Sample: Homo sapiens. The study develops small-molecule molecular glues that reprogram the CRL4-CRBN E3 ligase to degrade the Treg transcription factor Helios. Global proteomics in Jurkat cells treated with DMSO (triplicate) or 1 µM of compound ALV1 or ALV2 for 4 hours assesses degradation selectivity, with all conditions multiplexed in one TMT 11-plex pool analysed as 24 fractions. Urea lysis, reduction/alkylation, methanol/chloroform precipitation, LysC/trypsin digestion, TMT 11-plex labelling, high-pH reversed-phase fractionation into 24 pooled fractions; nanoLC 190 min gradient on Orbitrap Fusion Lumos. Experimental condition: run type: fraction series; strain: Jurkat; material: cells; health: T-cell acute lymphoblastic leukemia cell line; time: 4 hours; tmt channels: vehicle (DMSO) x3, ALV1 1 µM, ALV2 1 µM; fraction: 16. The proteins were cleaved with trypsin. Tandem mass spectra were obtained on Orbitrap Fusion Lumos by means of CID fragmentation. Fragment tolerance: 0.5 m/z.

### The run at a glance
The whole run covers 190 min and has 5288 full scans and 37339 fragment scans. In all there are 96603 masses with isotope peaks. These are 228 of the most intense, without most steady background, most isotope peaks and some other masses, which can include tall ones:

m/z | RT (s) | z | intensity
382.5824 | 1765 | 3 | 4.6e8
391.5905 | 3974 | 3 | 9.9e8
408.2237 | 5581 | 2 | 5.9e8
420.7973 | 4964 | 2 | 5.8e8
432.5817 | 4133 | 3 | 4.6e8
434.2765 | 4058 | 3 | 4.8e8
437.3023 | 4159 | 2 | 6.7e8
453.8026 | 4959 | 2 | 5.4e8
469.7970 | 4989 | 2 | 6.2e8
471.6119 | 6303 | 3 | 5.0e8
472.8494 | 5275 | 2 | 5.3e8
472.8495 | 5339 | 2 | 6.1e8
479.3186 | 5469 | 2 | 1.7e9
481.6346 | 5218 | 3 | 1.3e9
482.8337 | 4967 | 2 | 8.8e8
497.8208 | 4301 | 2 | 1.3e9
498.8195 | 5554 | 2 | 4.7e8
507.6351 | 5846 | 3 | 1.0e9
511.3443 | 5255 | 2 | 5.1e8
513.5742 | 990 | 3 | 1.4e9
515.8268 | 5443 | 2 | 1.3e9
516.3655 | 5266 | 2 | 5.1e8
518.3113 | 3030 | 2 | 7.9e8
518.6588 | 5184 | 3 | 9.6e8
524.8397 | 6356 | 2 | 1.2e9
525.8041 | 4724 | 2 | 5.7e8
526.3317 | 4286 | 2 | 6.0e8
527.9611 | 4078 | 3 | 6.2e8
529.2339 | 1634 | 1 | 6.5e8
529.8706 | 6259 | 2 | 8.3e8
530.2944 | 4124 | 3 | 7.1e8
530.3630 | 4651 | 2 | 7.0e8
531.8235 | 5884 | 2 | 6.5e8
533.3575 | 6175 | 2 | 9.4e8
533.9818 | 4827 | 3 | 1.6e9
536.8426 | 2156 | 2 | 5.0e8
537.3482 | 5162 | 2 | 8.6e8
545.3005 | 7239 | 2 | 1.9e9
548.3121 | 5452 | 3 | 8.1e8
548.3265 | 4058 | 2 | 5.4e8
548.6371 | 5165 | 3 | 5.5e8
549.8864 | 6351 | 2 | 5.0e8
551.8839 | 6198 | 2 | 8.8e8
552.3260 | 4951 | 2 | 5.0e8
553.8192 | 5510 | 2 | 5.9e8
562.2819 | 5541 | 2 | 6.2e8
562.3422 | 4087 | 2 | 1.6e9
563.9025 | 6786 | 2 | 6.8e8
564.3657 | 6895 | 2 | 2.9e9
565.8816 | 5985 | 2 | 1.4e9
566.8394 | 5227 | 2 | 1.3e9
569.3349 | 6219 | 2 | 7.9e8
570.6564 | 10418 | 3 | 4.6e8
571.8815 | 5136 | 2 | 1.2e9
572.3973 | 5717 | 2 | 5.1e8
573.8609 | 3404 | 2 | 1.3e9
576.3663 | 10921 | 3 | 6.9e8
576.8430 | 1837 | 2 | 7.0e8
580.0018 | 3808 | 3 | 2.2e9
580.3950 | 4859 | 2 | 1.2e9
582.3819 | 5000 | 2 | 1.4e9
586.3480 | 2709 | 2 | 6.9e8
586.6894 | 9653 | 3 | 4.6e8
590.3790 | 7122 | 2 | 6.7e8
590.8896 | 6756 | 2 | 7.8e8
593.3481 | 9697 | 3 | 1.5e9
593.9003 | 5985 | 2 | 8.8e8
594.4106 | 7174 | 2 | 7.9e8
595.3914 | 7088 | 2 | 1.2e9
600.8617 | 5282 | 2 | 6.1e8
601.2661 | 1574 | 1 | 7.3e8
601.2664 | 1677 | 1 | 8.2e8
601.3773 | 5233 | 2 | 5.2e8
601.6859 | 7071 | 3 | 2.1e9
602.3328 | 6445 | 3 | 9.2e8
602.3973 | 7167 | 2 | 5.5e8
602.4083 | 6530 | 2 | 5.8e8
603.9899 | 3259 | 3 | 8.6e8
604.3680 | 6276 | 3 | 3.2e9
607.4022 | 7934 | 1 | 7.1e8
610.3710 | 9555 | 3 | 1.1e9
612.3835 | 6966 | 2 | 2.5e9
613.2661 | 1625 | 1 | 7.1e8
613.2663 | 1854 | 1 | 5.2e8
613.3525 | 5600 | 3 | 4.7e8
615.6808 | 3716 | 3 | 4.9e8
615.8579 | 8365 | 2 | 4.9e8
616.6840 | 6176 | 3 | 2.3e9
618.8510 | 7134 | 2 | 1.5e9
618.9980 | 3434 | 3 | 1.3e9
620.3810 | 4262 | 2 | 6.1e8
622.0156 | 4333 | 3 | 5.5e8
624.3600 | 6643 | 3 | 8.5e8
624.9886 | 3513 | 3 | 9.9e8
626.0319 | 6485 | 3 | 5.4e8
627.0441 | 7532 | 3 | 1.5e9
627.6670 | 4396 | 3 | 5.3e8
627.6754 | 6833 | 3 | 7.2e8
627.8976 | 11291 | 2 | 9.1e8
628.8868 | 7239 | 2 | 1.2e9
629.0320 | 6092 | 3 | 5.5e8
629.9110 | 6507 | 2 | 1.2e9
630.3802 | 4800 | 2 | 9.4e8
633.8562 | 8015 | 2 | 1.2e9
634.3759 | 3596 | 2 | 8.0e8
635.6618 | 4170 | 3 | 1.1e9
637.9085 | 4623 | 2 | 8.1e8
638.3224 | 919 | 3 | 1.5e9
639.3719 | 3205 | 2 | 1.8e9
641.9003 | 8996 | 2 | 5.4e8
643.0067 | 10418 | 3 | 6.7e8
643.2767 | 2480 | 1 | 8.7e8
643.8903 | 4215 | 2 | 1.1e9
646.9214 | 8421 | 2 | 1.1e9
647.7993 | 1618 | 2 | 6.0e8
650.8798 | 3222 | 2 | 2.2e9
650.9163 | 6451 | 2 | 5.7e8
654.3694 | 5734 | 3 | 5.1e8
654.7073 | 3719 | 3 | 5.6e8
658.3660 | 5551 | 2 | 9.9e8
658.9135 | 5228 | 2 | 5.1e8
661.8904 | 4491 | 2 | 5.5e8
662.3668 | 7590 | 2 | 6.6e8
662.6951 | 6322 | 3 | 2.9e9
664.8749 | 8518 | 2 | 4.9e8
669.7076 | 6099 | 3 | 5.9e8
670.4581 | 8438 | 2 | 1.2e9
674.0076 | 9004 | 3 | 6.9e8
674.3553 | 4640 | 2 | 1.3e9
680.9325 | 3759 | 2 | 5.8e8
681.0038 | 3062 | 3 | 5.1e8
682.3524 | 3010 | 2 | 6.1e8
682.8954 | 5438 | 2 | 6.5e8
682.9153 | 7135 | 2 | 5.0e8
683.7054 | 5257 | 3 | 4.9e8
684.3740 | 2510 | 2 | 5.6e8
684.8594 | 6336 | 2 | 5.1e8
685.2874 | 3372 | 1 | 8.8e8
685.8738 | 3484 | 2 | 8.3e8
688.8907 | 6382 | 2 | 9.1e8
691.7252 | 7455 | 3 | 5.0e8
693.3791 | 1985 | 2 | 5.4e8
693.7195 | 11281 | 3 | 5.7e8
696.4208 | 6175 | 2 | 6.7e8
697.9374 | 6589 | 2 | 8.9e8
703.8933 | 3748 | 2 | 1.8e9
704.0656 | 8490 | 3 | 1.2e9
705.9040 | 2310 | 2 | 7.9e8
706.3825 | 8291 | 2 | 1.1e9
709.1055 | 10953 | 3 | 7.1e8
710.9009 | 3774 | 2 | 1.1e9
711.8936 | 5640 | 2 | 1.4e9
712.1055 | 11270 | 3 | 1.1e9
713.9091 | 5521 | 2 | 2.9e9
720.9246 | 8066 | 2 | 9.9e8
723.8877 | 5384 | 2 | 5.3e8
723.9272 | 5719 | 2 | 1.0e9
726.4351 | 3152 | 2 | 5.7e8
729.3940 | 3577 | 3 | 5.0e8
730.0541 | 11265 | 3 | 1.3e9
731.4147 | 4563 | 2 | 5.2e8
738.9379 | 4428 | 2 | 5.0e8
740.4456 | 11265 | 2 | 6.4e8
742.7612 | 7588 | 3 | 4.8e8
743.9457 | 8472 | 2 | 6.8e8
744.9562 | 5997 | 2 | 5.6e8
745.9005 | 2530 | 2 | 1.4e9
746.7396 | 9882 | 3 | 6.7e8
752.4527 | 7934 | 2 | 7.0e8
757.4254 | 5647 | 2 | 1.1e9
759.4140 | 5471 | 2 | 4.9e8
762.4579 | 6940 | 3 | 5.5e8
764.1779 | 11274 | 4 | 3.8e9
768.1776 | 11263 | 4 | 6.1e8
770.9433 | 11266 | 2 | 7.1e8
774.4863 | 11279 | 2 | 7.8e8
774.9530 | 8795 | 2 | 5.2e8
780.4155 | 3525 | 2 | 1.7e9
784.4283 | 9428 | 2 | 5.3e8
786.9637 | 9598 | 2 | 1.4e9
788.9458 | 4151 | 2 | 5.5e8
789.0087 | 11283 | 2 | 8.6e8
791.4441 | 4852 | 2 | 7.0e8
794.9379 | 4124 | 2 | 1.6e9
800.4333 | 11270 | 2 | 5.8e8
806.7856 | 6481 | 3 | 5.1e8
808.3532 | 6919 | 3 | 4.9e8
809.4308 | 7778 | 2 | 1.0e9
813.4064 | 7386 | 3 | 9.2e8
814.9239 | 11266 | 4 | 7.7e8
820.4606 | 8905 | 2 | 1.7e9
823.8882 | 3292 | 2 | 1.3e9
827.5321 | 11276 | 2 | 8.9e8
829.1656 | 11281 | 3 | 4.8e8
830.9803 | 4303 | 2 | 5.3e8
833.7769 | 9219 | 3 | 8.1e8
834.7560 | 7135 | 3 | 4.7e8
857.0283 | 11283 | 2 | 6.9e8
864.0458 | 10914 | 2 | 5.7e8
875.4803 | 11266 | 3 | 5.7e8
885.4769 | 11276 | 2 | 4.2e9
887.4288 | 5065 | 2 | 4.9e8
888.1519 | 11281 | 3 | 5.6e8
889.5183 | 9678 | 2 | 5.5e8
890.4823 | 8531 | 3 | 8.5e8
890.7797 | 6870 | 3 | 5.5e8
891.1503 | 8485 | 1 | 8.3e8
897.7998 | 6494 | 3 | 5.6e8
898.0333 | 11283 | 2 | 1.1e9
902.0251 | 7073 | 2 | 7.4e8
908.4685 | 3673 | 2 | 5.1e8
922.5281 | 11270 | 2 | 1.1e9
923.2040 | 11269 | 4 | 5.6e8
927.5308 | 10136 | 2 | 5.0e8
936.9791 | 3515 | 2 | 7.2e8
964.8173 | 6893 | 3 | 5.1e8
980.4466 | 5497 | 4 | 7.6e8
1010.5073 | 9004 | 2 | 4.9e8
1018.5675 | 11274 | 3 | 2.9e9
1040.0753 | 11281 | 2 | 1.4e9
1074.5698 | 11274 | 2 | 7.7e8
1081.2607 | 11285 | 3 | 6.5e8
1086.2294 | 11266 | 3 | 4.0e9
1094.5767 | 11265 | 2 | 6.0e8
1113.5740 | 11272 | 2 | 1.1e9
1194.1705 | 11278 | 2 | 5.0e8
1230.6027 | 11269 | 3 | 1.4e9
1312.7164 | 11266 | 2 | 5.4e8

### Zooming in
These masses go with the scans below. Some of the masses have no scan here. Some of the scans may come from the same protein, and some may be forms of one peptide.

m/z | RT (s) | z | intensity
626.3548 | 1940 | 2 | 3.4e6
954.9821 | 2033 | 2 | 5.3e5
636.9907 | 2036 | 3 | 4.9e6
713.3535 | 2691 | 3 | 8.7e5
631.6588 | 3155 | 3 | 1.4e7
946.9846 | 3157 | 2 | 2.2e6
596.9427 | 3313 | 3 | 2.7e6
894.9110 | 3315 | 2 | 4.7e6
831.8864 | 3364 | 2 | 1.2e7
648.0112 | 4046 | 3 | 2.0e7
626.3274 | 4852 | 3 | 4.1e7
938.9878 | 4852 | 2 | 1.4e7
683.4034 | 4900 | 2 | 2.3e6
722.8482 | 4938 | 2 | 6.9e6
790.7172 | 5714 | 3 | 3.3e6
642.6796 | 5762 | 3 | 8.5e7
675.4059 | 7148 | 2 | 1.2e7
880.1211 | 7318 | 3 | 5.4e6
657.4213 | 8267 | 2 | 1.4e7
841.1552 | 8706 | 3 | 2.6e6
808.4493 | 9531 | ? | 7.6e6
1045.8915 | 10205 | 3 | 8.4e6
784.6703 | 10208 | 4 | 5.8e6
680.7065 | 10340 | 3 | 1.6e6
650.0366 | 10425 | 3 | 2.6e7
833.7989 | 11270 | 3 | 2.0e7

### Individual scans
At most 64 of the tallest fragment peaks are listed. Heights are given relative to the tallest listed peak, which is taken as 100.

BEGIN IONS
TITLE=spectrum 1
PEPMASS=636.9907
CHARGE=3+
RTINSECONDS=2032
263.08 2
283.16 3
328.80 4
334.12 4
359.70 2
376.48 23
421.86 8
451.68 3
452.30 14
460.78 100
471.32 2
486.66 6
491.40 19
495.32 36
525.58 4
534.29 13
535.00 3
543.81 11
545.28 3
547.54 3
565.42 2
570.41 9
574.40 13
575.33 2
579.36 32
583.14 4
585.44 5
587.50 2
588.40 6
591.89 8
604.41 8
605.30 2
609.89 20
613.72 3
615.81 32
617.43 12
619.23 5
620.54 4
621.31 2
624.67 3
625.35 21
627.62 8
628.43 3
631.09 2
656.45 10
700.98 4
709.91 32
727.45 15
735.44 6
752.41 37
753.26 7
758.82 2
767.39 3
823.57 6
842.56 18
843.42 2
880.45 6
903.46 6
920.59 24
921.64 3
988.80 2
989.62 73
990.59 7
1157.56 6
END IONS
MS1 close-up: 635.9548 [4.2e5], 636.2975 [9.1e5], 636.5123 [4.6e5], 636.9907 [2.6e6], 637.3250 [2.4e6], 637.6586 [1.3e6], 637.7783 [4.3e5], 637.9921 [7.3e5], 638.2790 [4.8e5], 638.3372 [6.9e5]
Putative IDs:
1) (tmt)-LQNAADM(ox)PANM(ox)DK(tmt) [0.99]
Protein: Cytosolic purine 5'-nucleotidase (NT5C2, P49902)
Marked peaks:
m/z 460.78: y6²⁺
m/z 989.62: b7
m/z 752.41: y4
m/z 495.32: b7²⁺
m/z 709.91: b11²⁺
m/z 579.36: b9²⁺
m/z 920.59: y6
m/z 376.48: y1
m/z 491.40: y2
m/z 842.56: b6
m/z 727.45: b5
m/z 534.29: y7²⁺
m/z 543.81: b8²⁺
m/z 656.45: b4
m/z 570.41: b9-H2O²⁺
m/z 591.89: y8²⁺
m/z 421.86: b6²⁺
m/z 990.59: b7 M+1
m/z 753.26: y4 M+1
m/z 735.44: y4-NH3
m/z 823.57: y5
m/z 585.44: b3
m/z 921.64: y6 M+1
m/z 767.39: b12²⁺
m/z 471.32: b2
m/z 843.42: b6 M+1

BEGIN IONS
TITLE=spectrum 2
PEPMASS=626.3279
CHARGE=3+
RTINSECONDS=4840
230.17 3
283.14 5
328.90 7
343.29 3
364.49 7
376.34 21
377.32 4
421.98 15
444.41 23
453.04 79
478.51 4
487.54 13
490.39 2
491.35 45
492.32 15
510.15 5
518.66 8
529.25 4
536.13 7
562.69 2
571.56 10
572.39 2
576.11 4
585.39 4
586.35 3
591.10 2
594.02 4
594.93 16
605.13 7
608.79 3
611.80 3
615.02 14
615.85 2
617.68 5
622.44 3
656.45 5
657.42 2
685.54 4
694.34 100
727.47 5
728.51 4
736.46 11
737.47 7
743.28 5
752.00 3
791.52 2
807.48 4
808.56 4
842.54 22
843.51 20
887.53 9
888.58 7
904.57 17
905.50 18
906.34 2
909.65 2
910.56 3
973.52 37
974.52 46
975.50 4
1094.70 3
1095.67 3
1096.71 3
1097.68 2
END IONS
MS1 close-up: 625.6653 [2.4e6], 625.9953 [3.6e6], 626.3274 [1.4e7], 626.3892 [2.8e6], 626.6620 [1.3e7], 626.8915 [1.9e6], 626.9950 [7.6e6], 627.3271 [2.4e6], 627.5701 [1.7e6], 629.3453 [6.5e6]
Compared with scan 1, the neutral mass is about 31.99 Da lighter. The peaks in common include that scan's b3, b4, b5, b6, b6²⁺, y1 and y2. Shifted by that mass, divided by the ion's charge: that scan's y7²⁺ to 518.66.
Putative IDs:
1) (tmt)-LQNAADMPANMDK(tmt) [0.99]
Protein: Cytosolic purine 5'-nucleotidase (NT5C2, P49902)
Marked peaks:
m/z 453.04: y6²⁺
m/z 491.35: y2
m/z 973.52: b7
m/z 842.54: b6
m/z 376.34: y1
m/z 904.57: y6
m/z 421.98: b6²⁺
m/z 492.32: y2 M+1
m/z 487.54: b7²⁺
m/z 736.46: y4
m/z 571.56: b9²⁺
m/z 887.53: y6-NH3
m/z 518.66: y7²⁺
m/z 737.47: y4 M+1
m/z 727.47: b5
m/z 656.45: b4
m/z 377.32: y1 M+1
m/z 807.48: y5
m/z 585.39: b3
m/z 622.44: y3
m/z 343.29: b1
m/z 657.42: b4 M+1

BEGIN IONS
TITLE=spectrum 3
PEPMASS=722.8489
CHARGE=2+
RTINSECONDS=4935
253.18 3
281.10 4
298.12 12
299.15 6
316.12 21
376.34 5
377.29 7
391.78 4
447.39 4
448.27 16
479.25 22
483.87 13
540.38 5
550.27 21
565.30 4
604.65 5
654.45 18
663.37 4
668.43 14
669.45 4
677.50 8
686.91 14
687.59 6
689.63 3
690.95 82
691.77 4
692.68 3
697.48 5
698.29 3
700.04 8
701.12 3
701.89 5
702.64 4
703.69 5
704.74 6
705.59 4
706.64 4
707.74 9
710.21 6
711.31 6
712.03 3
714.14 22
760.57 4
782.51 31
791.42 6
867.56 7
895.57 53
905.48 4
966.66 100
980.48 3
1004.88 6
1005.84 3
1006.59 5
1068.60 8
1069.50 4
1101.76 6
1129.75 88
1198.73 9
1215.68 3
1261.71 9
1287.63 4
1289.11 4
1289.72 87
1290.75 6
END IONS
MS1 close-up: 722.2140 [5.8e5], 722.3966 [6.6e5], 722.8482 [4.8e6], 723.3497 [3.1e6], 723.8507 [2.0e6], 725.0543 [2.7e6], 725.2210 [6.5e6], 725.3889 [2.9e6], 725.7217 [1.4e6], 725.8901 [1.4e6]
Putative IDs:
1) (tmt)-FYNAGLAYC(cam)H [0.99]
Protein: Retinol dehydrogenase 11 (RDH11, Q8TC12)
Marked peaks:
m/z 966.66: b7
m/z 1129.75: b8
m/z 1289.72: b9
m/z 895.57: b6
m/z 782.51: b5
m/z 479.25: y3
m/z 714.14: parent-H2O²⁺
m/z 550.27: y4
m/z 316.12: y2
m/z 654.45: b3
m/z 298.12: y2-H2O
m/z 1261.71: a9
m/z 1068.60: y9
m/z 867.56: a6
m/z 377.29: b1
m/z 791.42: y7
m/z 1290.75: b9 M+1
m/z 697.48: a4
m/z 540.38: b2
m/z 663.37: y5
m/z 905.48: y8
m/z 1069.50: y9 M+1

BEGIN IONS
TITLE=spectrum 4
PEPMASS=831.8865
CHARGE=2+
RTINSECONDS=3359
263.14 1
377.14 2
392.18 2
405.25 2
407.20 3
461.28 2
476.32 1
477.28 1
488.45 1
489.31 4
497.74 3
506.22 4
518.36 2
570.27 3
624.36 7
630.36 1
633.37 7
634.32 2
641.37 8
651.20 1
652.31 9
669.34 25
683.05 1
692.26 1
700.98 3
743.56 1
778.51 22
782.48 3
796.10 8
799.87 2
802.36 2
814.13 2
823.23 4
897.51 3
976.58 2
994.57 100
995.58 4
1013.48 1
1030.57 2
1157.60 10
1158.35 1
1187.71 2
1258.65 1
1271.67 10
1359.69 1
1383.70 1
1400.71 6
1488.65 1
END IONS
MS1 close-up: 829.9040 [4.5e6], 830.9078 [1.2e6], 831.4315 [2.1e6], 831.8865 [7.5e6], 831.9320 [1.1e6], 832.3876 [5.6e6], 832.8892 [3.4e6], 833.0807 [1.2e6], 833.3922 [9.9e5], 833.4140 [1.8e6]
Putative IDs: unknown

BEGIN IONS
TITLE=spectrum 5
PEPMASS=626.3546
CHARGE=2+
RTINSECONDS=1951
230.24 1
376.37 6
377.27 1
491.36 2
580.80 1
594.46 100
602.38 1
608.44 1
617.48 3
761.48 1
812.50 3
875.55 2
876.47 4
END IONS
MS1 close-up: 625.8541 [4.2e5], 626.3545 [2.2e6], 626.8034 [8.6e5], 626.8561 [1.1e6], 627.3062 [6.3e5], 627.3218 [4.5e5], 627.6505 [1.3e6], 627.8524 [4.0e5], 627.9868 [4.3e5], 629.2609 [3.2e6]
Putative IDs:
1) (tmt)-M(ox)AALEDK(tmt) [0.75]
2) (tmt)-M(ox)VPTSDK(tmt) [0.10]
The evidence is split between these peptides.
Protein: Liprin-alpha-1 (PPFIA1, Q13136), if the peptide is right
Marked peaks (top candidate):
m/z 376.37: y1
m/z 876.47: b6
m/z 617.48: parent-H2O²⁺
m/z 602.38: y3-H2O
m/z 761.48: b5

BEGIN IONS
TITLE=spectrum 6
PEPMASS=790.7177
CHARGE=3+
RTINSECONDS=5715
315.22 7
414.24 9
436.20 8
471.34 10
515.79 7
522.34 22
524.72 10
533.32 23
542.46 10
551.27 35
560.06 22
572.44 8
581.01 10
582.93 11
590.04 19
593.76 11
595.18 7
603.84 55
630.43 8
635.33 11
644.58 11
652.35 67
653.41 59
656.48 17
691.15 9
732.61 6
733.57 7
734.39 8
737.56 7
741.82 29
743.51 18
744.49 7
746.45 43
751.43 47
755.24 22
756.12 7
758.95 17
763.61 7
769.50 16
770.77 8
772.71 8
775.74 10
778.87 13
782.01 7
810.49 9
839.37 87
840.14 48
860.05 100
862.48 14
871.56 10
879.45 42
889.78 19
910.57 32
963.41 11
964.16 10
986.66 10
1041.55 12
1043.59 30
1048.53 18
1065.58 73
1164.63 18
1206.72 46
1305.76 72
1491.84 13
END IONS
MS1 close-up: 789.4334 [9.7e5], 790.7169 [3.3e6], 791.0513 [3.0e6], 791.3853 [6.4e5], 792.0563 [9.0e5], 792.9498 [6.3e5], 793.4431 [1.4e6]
Putative IDs:
1) (tmt)-QIANSQDGYVWQVTDM(ox)NR [0.99]
Protein: RNA-binding protein RO60 (RO60, P10155)
Marked peaks:
m/z 860.05: b13²⁺
m/z 1065.58: y8
m/z 1305.76: b10
m/z 652.35: y5
m/z 603.84: b9²⁺
m/z 751.43: y6
m/z 1206.72: b9
m/z 746.45: b11²⁺
m/z 879.45: y7
m/z 551.27: y4
m/z 910.57: b14²⁺
m/z 1043.59: b8
m/z 533.32: y4-H2O or y8²⁺
m/z 522.34: b8²⁺
m/z 1048.53: y8-NH3
m/z 743.51: b5
m/z 1164.63: y9
m/z 656.48: b4
m/z 862.48: y7-NH3
m/z 1491.84: b11
m/z 1041.55: b16²⁺
m/z 644.58: b10-H2O²⁺
m/z 635.33: y5-NH3
m/z 582.93: y9²⁺
m/z 471.34: b2
m/z 542.46: b3
m/z 871.56: b6
m/z 986.66: b7
m/z 810.49: b12²⁺
m/z 734.39: y6-NH3
m/z 436.20: y3
m/z 744.49: b5 M+1
m/z 737.56: b11-H2O²⁺

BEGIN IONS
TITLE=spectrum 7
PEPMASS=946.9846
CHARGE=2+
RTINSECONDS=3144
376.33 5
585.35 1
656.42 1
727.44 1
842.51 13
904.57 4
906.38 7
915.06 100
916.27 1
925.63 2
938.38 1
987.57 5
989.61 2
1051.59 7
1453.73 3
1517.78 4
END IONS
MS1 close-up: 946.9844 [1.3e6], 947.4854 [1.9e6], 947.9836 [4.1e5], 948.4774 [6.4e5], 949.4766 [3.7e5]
Compared with scan 1, the neutral mass is about 16.00 Da lighter. Recurring here: scan 1's b3, b4, b5, b6, b7 and y1. Moved by the same mass: scan 1's y6 to 904.57.
Putative IDs:
1) (tmt)-LQNAADM(ox)PANMDK(tmt) [0.98]
Protein: Cytosolic purine 5'-nucleotidase (NT5C2, P49902)
Marked peaks:
m/z 842.51: b6
m/z 1051.59: y7
m/z 376.33: y1
m/z 1517.78: b12
m/z 904.57: y6
m/z 989.61: b7
m/z 727.44: b5
m/z 656.42: b4
m/z 585.35: b3

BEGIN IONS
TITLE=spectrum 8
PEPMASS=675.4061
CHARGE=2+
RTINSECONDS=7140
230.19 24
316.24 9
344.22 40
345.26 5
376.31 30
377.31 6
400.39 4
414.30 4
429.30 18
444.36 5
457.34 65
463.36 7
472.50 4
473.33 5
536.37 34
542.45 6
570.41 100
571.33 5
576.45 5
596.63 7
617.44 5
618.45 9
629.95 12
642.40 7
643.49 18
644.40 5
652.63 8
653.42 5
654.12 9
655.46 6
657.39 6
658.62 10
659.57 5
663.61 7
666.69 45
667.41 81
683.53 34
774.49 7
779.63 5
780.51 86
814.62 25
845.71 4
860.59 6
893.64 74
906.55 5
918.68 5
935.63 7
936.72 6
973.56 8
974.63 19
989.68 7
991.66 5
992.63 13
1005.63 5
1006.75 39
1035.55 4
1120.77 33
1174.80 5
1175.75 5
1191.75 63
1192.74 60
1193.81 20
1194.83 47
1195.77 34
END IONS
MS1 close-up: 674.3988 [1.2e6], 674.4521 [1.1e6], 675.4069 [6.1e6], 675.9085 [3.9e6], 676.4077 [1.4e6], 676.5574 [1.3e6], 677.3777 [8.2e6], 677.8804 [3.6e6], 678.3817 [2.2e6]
Putative IDs:
1) (tmt)-NLLIMC(cam)K(tmt) [0.99]
Protein: HAUS augmin-like complex subunit 8 (HAUS8, Q9BT25)
Marked peaks:
m/z 570.41: b3
m/z 780.51: y4
m/z 667.41: y3
m/z 893.64: y5
m/z 457.34: b2
m/z 666.69: parent-H2O²⁺
m/z 344.22: b1
m/z 1006.75: y6
m/z 683.53: b4
m/z 536.37: y2
m/z 376.31: y1
m/z 814.62: b5
m/z 974.63: b6
m/z 429.30: a2
m/z 316.24: a1
m/z 989.68: y6-NH3
m/z 377.31: y1 M+1
m/z 542.45: a3
m/z 571.33: b3 M+1

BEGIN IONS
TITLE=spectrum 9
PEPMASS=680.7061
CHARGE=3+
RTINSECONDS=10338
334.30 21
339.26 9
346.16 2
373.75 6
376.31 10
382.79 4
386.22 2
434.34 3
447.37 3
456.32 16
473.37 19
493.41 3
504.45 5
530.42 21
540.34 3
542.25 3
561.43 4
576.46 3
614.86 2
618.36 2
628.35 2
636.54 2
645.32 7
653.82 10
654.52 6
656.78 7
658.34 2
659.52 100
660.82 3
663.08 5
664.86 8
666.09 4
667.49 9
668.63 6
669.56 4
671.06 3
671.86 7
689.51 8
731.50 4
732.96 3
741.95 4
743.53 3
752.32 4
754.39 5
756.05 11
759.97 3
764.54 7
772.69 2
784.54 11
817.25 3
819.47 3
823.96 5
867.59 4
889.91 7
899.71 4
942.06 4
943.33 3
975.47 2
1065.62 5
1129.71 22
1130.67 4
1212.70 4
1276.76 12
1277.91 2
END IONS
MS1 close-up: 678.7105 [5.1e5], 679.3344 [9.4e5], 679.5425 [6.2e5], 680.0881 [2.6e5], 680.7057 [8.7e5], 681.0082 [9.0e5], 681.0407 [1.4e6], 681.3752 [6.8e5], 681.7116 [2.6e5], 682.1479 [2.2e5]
Putative IDs:
1) (tmt)-IM(ox)TYLFDFPHGPK(tmt) [0.99]
Protein: Cytosolic purine 5'-nucleotidase (NT5C2, P49902)
Marked peaks:
m/z 1129.71: b7
m/z 530.42: y3
m/z 334.30: y4²⁺
m/z 473.37: y2
m/z 456.32: y6²⁺ or y2-NH3
m/z 1276.76: b8
m/z 784.54: b11²⁺
m/z 756.05: b10²⁺
m/z 376.31: y1
m/z 667.49: y4
m/z 764.54: y5
m/z 754.39: b4
m/z 867.59: b5
m/z 382.79: y5²⁺
m/z 1130.67: b7 M+1
m/z 1277.91: b8 M+1

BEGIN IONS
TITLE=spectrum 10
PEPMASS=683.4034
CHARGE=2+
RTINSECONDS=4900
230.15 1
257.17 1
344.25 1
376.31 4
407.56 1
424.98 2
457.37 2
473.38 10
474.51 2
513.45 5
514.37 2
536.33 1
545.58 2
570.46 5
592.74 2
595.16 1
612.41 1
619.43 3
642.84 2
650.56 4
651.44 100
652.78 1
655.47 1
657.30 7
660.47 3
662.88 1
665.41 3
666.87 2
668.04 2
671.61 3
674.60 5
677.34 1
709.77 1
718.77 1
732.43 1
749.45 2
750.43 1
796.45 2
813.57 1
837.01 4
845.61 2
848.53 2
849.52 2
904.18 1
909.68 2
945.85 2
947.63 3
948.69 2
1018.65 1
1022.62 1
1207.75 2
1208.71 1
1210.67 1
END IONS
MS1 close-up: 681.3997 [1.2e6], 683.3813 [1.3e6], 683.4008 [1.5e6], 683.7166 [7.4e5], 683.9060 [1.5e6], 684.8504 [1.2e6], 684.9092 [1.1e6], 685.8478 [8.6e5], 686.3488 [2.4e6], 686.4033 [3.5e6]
Compared with scan 8, the neutral mass is about 15.99 Da heavier. The peaks in common include scan 8's b2, b3, y1 and y2. Shifted by that mass: scan 8's y4 to 796.45, y5 to 909.68.
Putative IDs:
1) (tmt)-NLLIM(ox)C(cam)K(tmt) [0.90]
Protein: HAUS augmin-like complex subunit 8 (HAUS8, Q9BT25)
Marked peaks:
m/z 570.46: b3
m/z 674.60: parent-H2O²⁺
m/z 376.31: y1
m/z 665.41: y3-H2O
m/z 909.68: y5
m/z 457.37: b2
m/z 796.45: y4
m/z 536.33: y2

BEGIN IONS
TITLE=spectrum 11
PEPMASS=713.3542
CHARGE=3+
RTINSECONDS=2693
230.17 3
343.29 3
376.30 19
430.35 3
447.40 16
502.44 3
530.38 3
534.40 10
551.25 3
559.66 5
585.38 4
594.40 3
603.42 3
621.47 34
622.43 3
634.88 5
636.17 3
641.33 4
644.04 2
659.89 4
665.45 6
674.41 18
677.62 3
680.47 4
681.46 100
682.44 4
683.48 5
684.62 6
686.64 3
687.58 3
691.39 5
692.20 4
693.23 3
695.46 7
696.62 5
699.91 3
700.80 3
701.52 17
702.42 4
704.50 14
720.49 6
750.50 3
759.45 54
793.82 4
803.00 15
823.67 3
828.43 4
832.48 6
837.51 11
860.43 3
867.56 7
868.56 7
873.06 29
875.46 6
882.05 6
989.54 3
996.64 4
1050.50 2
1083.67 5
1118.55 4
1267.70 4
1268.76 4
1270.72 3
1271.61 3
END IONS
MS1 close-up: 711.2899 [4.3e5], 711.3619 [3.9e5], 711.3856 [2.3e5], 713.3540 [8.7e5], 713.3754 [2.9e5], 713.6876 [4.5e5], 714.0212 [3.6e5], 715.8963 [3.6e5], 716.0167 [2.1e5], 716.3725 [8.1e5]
Putative IDs:
1) (tmt)-LC(cam)N(deam)NQEENDAVSSAK(tmt) [0.40]
2) (tmt)-LC(cam)NN(deam)QEENDAVSSAK(tmt) [0.40]
3) (tmt)-LC(cam)NNQ(deam)EENDAVSSAK(tmt) [0.20]
Localization is not certain.
Protein: UPF0489 protein C5orf22 (C5orf22, Q49AR2)
Marked peaks (top candidate):
m/z 759.45: b11²⁺
m/z 621.47: y4
m/z 873.06: b14-H2O²⁺
m/z 376.30: y1
m/z 674.41: b9²⁺
m/z 447.40: y2
m/z 803.00: b12²⁺
m/z 837.51: b13-H2O²⁺
m/z 534.40: y3
m/z 882.05: b14²⁺
m/z 832.48: a5
m/z 720.49: y5
m/z 1118.55: b7
m/z 860.43: b5
m/z 603.42: y4-H2O
m/z 989.54: b6
m/z 430.35: y2-NH3
m/z 343.29: b1
m/z 622.43: y4 M+1

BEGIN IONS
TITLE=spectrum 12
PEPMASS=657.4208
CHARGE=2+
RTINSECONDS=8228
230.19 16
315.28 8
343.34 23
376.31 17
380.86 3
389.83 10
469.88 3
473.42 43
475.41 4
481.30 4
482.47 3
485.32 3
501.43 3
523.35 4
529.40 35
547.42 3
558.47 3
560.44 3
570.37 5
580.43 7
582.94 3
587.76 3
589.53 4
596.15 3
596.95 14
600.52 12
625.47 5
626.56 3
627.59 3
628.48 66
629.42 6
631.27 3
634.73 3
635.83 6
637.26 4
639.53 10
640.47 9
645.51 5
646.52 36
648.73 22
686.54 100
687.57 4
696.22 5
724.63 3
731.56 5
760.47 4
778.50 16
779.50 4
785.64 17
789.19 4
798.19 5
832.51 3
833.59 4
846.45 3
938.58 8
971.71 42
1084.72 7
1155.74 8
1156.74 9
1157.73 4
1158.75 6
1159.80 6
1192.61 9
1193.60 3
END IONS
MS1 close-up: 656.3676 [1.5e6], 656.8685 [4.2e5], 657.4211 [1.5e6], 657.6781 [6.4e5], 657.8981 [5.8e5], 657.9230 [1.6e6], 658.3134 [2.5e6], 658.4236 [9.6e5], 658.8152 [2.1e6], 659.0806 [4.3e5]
Putative IDs:
1) (tmt)-IWVPNVK(tmt) [0.99]
Protein: POC1 centriolar protein homolog A (POC1A, Q8NBT0)
Marked peaks:
m/z 686.54: y4
m/z 628.48: b3
m/z 971.71: y6
m/z 529.40: b2
m/z 343.34: b1
m/z 648.73: parent-H2O²⁺
m/z 785.64: y5
m/z 376.31: y1
m/z 600.52: a3
m/z 315.28: a1
m/z 938.58: b6
m/z 629.42: b3 M+1
m/z 475.41: y2
m/z 589.53: y3
m/z 687.57: y4 M+1
m/z 501.43: a2

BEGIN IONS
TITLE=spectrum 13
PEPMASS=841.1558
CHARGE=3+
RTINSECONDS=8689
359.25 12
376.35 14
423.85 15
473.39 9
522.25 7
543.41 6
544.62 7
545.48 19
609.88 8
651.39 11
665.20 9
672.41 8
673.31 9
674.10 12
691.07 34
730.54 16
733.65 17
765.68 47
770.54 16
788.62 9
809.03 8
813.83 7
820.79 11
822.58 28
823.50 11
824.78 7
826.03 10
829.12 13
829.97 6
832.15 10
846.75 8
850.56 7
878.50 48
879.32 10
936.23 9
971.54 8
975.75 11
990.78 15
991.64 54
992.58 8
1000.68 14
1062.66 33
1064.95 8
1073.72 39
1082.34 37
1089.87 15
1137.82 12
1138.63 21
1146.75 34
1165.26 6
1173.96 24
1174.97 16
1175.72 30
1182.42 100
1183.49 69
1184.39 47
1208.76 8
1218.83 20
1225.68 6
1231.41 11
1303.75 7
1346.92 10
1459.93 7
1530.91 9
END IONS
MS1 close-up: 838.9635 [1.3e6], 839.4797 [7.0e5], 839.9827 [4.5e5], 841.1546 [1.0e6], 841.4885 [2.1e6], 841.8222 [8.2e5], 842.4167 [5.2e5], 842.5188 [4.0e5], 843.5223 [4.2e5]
Putative IDs:
1) (tmt)-EYENIIALQENELK(tmt)K(tmt) [0.99]
Protein: Nucleobindin-2 (NUCB2, P80303)
Marked peaks:
m/z 991.64: b6
m/z 878.50: b5
m/z 1073.72: b14²⁺
m/z 1082.34: y14²⁺
m/z 1062.66: b7
m/z 1175.72: b8
m/z 822.58: y10²⁺
m/z 1218.83: y6
m/z 545.48: y5²⁺
m/z 733.65: y2
m/z 730.54: y8²⁺
m/z 1089.87: y5
m/z 423.85: y3²⁺
m/z 376.35: y1
m/z 1000.68: y13²⁺
m/z 359.25: b1
m/z 674.10: y7²⁺
m/z 651.39: b3
m/z 975.75: y4
m/z 1346.92: y7
m/z 936.23: y12²⁺
m/z 1530.91: y9
m/z 665.20: y7-H2O²⁺
m/z 609.88: y6²⁺
m/z 992.58: b6 M+1
m/z 846.75: y3
m/z 1303.75: b9
m/z 850.56: a5
m/z 813.83: y10-H2O²⁺
m/z 522.25: b2
m/z 1459.93: y8

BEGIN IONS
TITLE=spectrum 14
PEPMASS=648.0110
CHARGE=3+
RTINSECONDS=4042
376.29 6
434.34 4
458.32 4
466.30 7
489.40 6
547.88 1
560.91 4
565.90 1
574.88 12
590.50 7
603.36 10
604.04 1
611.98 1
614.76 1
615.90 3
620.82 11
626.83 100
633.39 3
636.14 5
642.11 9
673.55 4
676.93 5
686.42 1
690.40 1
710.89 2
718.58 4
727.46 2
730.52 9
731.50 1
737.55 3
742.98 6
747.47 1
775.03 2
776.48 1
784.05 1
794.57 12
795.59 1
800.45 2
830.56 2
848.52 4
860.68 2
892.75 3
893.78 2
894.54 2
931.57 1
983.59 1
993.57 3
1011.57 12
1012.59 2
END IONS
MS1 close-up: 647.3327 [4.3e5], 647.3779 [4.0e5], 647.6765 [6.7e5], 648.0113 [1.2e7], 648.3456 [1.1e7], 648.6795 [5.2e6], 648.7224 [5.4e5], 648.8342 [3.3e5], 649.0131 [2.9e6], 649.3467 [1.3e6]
Putative IDs:
1) (tmt)-IDTMGTYHGM(ox)TLK(tmt) [0.99]
Protein: Parafibromin (CDC73, Q6P1J9)
Marked peaks:
m/z 626.83: y9²⁺
m/z 1011.57: b7
m/z 794.57: y5
m/z 574.88: b8²⁺
m/z 603.36: b9²⁺
m/z 642.11: parent-H2O³⁺
m/z 590.50: y3
m/z 466.30: y6²⁺
m/z 376.29: y1
m/z 742.98: y11²⁺
m/z 489.40: y2
m/z 676.93: b10²⁺
m/z 458.32: b2
m/z 848.52: b6
m/z 737.55: y4
m/z 993.57: b7-H2O
m/z 727.46: b11²⁺
m/z 1012.59: b7 M+1
m/z 931.57: y6
m/z 795.59: y5 M+1

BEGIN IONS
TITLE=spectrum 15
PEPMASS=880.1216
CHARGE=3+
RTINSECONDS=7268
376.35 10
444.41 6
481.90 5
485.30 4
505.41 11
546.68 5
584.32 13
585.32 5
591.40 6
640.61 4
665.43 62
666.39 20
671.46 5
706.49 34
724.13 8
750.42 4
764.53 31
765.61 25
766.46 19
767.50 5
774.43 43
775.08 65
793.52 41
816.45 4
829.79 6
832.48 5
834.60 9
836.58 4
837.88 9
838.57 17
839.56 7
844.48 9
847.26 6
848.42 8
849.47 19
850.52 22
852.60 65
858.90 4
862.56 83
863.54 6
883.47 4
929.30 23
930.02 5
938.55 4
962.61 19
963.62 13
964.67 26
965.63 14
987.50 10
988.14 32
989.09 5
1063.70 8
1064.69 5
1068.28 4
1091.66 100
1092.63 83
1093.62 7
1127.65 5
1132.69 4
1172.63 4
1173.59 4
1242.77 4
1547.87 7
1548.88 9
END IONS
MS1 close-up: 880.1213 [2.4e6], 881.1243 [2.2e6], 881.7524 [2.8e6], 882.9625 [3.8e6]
Putative IDs:
1) (tmt)-M(ox)TANSVLEPGNSEVSLVC(cam)EK(tmt) [0.99]
Protein: RNA-binding protein RO60 (RO60, P10155)
Marked peaks:
m/z 1091.66: b8
m/z 1092.63: b8 M+1
m/z 665.43: y3
m/z 774.43: y12²⁺
m/z 764.53: y4
m/z 964.67: y6
m/z 929.30: b16-H2O²⁺
m/z 666.39: y3 M+1
m/z 849.47: b6
m/z 962.61: b7
m/z 965.63: y6 M+1
m/z 963.62: b7 M+1
m/z 505.41: y2
m/z 376.35: y1
m/z 987.50: b17²⁺
m/z 837.88: b14²⁺
m/z 1063.70: y7
m/z 724.13: b12²⁺
m/z 1547.87: y12
m/z 1064.69: y7 M+1
m/z 671.46: b11-H2O²⁺
m/z 832.48: b6-NH3
m/z 640.61: y9²⁺
m/z 750.42: b5

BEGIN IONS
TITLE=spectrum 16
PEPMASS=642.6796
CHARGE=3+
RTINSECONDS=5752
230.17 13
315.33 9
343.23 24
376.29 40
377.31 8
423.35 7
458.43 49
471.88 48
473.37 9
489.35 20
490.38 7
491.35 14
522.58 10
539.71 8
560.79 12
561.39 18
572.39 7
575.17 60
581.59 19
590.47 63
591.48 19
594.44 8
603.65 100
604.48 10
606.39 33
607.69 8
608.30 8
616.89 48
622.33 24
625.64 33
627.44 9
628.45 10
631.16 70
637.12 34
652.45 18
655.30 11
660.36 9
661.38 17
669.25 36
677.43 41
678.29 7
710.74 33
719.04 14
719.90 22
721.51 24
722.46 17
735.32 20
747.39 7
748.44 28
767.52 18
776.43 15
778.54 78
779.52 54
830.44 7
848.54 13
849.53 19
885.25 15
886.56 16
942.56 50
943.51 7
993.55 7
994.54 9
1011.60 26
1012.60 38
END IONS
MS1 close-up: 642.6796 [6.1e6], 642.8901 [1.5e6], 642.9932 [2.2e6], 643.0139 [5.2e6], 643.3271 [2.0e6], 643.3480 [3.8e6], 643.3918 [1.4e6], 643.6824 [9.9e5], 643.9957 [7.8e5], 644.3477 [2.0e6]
Compared with scan 14, this peptide measures about 15.99 Da lighter. Recurring here: scan 14's b6, b7, b8²⁺, b9²⁺, y1, y2 and y3. Moved by the same mass, divided by the ion's charge: scan 14's b10²⁺ to 669.25, y4 to 721.51, y5 to 778.54.
Putative IDs:
1) (tmt)-IDTMGTYHGMTLK(tmt) [0.99]
Protein: Parafibromin (CDC73, Q6P1J9)
Marked peaks:
m/z 603.65: b9²⁺
m/z 778.54: y5
m/z 590.47: y3
m/z 575.17: b8²⁺
m/z 458.43: y6²⁺ or b2
m/z 376.29: y1
m/z 669.25: b10²⁺
m/z 637.12: parent-H2O³⁺
m/z 1011.60: b7
m/z 721.51: y4
m/z 343.23: b1
m/z 489.35: y2
m/z 591.48: y3 M+1
m/z 848.54: b6
m/z 315.33: a1
m/z 539.71: y7²⁺
m/z 594.44: b9-H2O²⁺
m/z 377.31: y1 M+1
m/z 993.55: b7-H2O
m/z 747.39: b5
m/z 490.38: y2 M+1
m/z 572.39: y3-H2O
m/z 830.44: b6-H2O

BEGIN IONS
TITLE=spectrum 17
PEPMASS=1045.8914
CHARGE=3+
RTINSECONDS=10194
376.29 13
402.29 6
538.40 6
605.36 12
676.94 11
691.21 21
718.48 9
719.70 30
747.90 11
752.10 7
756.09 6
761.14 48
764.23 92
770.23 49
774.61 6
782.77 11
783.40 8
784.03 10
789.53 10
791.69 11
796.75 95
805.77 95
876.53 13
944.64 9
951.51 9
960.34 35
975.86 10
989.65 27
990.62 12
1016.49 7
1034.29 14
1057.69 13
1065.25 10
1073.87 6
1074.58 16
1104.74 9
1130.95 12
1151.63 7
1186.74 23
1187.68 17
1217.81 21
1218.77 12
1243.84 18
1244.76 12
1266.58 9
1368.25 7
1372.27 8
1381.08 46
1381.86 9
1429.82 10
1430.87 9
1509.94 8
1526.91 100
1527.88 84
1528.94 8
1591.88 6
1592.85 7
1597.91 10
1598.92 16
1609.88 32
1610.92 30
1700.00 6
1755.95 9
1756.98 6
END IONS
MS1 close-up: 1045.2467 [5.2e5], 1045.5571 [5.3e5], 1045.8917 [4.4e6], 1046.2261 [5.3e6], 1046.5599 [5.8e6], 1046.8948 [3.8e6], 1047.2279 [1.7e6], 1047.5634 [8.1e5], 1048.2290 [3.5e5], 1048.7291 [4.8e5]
Putative IDs:
1) (tmt)-GDLQSTLLEGHGTAPPDLDLSAINDK(tmt) [0.99]
Protein: HAUS augmin-like complex subunit 8 (HAUS8, Q9BT25)
Marked peaks:
m/z 1526.91: y12
m/z 805.77: b14²⁺
m/z 764.23: y12²⁺
m/z 1527.88: y12 M+1
m/z 770.23: b13²⁺
m/z 761.14: b13-H2O²⁺
m/z 1381.08: b25²⁺
m/z 960.34: b17²⁺
m/z 1609.88: b14
m/z 719.70: b12²⁺
m/z 1610.92: b14 M+1
m/z 989.65: y7
m/z 1186.74: b9
m/z 691.21: b11²⁺
m/z 1217.81: y9
m/z 1243.84: b10
m/z 1187.68: b9 M+1
m/z 1057.69: b8
m/z 376.29: y1
m/z 876.53: y6
m/z 1244.76: b10 M+1
m/z 1218.77: y9 M+1
m/z 1130.95: b20²⁺
m/z 605.36: y3
m/z 990.62: y7 M+1
m/z 1429.82: y11
m/z 1065.25: b19-H2O²⁺
m/z 975.86: y17²⁺
m/z 789.53: y5
m/z 1597.91: y13
m/z 718.48: y4
m/z 1266.58: b23²⁺
m/z 1104.74: y8
m/z 1755.95: y15
m/z 1430.87: y11 M+1
m/z 944.64: b7
m/z 1509.94: y12-NH3
m/z 1016.49: b18²⁺
m/z 1592.85: b14-NH3
m/z 1756.98: y15 M+1
m/z 402.29: b2
m/z 1591.88: b14-H2O

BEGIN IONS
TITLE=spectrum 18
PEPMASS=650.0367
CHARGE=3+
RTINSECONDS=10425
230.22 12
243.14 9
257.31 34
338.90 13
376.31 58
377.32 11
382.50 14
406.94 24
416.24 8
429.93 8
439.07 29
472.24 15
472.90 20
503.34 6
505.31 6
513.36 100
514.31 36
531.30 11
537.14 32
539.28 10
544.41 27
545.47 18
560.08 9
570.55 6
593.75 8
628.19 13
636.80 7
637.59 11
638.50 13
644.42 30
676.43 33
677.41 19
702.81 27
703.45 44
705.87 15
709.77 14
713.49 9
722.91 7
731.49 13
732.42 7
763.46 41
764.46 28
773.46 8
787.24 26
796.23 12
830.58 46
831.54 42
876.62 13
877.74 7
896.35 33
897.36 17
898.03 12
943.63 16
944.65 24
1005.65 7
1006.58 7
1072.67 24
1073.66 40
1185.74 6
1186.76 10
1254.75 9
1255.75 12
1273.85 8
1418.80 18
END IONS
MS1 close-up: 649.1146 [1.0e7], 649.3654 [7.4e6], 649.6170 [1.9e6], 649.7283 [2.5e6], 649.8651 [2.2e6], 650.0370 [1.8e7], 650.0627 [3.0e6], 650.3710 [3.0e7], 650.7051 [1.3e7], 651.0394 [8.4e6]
Putative IDs:
1) (tmt)-WDVTVLELSYHK(tmt) [0.99]
Protein: Parafibromin (CDC73, Q6P1J9)
Marked peaks:
m/z 513.36: y2
m/z 376.31: y1
m/z 830.58: b5
m/z 703.45: a4
m/z 763.46: y4
m/z 514.31: y2 M+1
m/z 257.31: y2²⁺
m/z 676.43: y3
m/z 537.14: b7²⁺
m/z 644.42: parent-H2O³⁺
m/z 439.07: y5²⁺
m/z 787.24: b11²⁺
m/z 1072.67: b7
m/z 943.63: b6
m/z 472.24: b6²⁺
m/z 709.77: y10²⁺ or b10-H2O²⁺
m/z 382.50: y4²⁺
m/z 731.49: b4
m/z 338.90: y3²⁺
m/z 876.62: y5
m/z 377.32: y1 M+1
m/z 531.30: b2
m/z 560.08: y7²⁺
m/z 713.49: b4-H2O
m/z 1254.75: b9-H2O
m/z 416.24: b1
m/z 593.75: b8²⁺
m/z 732.42: b4 M+1
m/z 636.80: b9²⁺
m/z 1005.65: y6
m/z 877.74: y5 M+1
m/z 1185.74: b8

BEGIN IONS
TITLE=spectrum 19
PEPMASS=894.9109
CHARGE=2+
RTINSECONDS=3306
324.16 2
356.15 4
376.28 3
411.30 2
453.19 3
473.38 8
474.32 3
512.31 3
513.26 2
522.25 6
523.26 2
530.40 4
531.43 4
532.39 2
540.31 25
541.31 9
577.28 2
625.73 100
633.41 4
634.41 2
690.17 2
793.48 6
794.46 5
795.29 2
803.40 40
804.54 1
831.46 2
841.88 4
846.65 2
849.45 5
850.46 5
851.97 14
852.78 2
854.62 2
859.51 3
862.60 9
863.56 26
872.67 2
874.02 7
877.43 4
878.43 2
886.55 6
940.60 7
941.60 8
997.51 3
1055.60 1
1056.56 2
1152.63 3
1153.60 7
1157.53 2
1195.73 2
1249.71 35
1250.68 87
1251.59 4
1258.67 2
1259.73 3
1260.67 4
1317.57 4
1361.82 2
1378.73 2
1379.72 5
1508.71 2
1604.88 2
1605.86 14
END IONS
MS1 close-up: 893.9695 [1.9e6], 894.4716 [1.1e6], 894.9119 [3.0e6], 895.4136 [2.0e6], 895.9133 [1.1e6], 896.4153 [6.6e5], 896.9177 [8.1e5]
Putative IDs:
1) SPPEEPPDFC(cam)C(cam)PK(tmt) [0.99]
Protein: NF-kappa-B essential modulator (IKBKG, Q9Y6K9)
Marked peaks:
m/z 625.73: y8²⁺
m/z 1249.71: y8
m/z 540.31: b5
m/z 541.31: b5 M+1
m/z 473.38: y2
m/z 940.60: y5
m/z 522.25: b5-H2O
m/z 793.48: y4
m/z 849.45: b8
m/z 633.41: y3
m/z 1152.63: y7
m/z 512.31: a5
m/z 376.28: y1
m/z 474.32: y2 M+1
m/z 411.30: b4
m/z 634.41: y3 M+1
m/z 1378.73: y9
m/z 831.46: b8-H2O

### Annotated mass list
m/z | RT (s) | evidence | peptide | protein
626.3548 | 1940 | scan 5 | (tmt)-M(ox)AALEDK(tmt) (uncertain) | PPFIA1, if the peptide is right
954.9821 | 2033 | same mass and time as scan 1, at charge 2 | (tmt)-LQNAADM(ox)PANM(ox)DK(tmt) | NT5C2
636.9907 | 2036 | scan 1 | (tmt)-LQNAADM(ox)PANM(ox)DK(tmt) | NT5C2
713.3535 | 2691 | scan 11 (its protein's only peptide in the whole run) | (tmt)-LC(cam)N(deam)NQEENDAVSSAK(tmt) (site uncertain) | C5orf22 (rests on one peptide)
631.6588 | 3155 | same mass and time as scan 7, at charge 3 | (tmt)-LQNAADM(ox)PANMDK(tmt) | NT5C2
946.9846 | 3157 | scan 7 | (tmt)-LQNAADM(ox)PANMDK(tmt) | NT5C2
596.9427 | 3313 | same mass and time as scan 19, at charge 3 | SPPEEPPDFC(cam)C(cam)PK(tmt) | IKBKG
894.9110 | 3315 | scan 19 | SPPEEPPDFC(cam)C(cam)PK(tmt) | IKBKG
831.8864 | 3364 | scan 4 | unlabelled | -
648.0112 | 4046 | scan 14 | (tmt)-IDTMGTYHGM(ox)TLK(tmt) | CDC73
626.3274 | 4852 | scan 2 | (tmt)-LQNAADMPANMDK(tmt) | NT5C2
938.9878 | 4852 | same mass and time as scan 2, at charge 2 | (tmt)-LQNAADMPANMDK(tmt) | NT5C2
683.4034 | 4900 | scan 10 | (tmt)-NLLIM(ox)C(cam)K(tmt) | HAUS8
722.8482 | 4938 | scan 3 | (tmt)-FYNAGLAYC(cam)H | RDH11
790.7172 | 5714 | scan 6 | (tmt)-QIANSQDGYVWQVTDM(ox)NR | RO60
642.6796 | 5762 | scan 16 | (tmt)-IDTMGTYHGMTLK(tmt) | CDC73
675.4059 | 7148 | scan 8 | (tmt)-NLLIMC(cam)K(tmt) | HAUS8
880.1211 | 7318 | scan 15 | (tmt)-M(ox)TANSVLEPGNSEVSLVC(cam)EK(tmt) | RO60
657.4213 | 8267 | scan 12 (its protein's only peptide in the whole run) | (tmt)-IWVPNVK(tmt) | POC1A (rests on one peptide)
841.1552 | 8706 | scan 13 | (tmt)-EYENIIALQENELK(tmt)K(tmt) | NUCB2
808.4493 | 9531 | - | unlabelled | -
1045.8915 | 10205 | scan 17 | (tmt)-GDLQSTLLEGHGTAPPDLDLSAINDK(tmt) | HAUS8
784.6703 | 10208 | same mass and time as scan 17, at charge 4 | (tmt)-GDLQSTLLEGHGTAPPDLDLSAINDK(tmt) | HAUS8
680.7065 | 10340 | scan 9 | (tmt)-IM(ox)TYLFDFPHGPK(tmt) | NT5C2
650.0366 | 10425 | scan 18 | (tmt)-WDVTVLELSYHK(tmt) | CDC73
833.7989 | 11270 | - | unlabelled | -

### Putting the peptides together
- Scans 1, 2, 7 and 9: 2 peptides of Cytosolic purine 5'-nucleotidase (NT5C2, P49902). These scans cover residues 9-21 and 259-271 of its 561 residues.
- Scans 6 and 15: 2 peptides of RNA-binding protein RO60 (RO60, P10155). These scans cover residues 15-32 and 288-307 of its 538 residues.
- Scans 8, 10 and 17: 2 peptides of HAUS augmin-like complex subunit 8 (HAUS8, Q9BT25). These scans cover residues 85-110 and 177-183 of its 410 residues.
- Scans 14, 16 and 18: 2 peptides of Parafibromin (CDC73, Q6P1J9). These scans cover residues 309-321 and 492-503 of its 531 residues.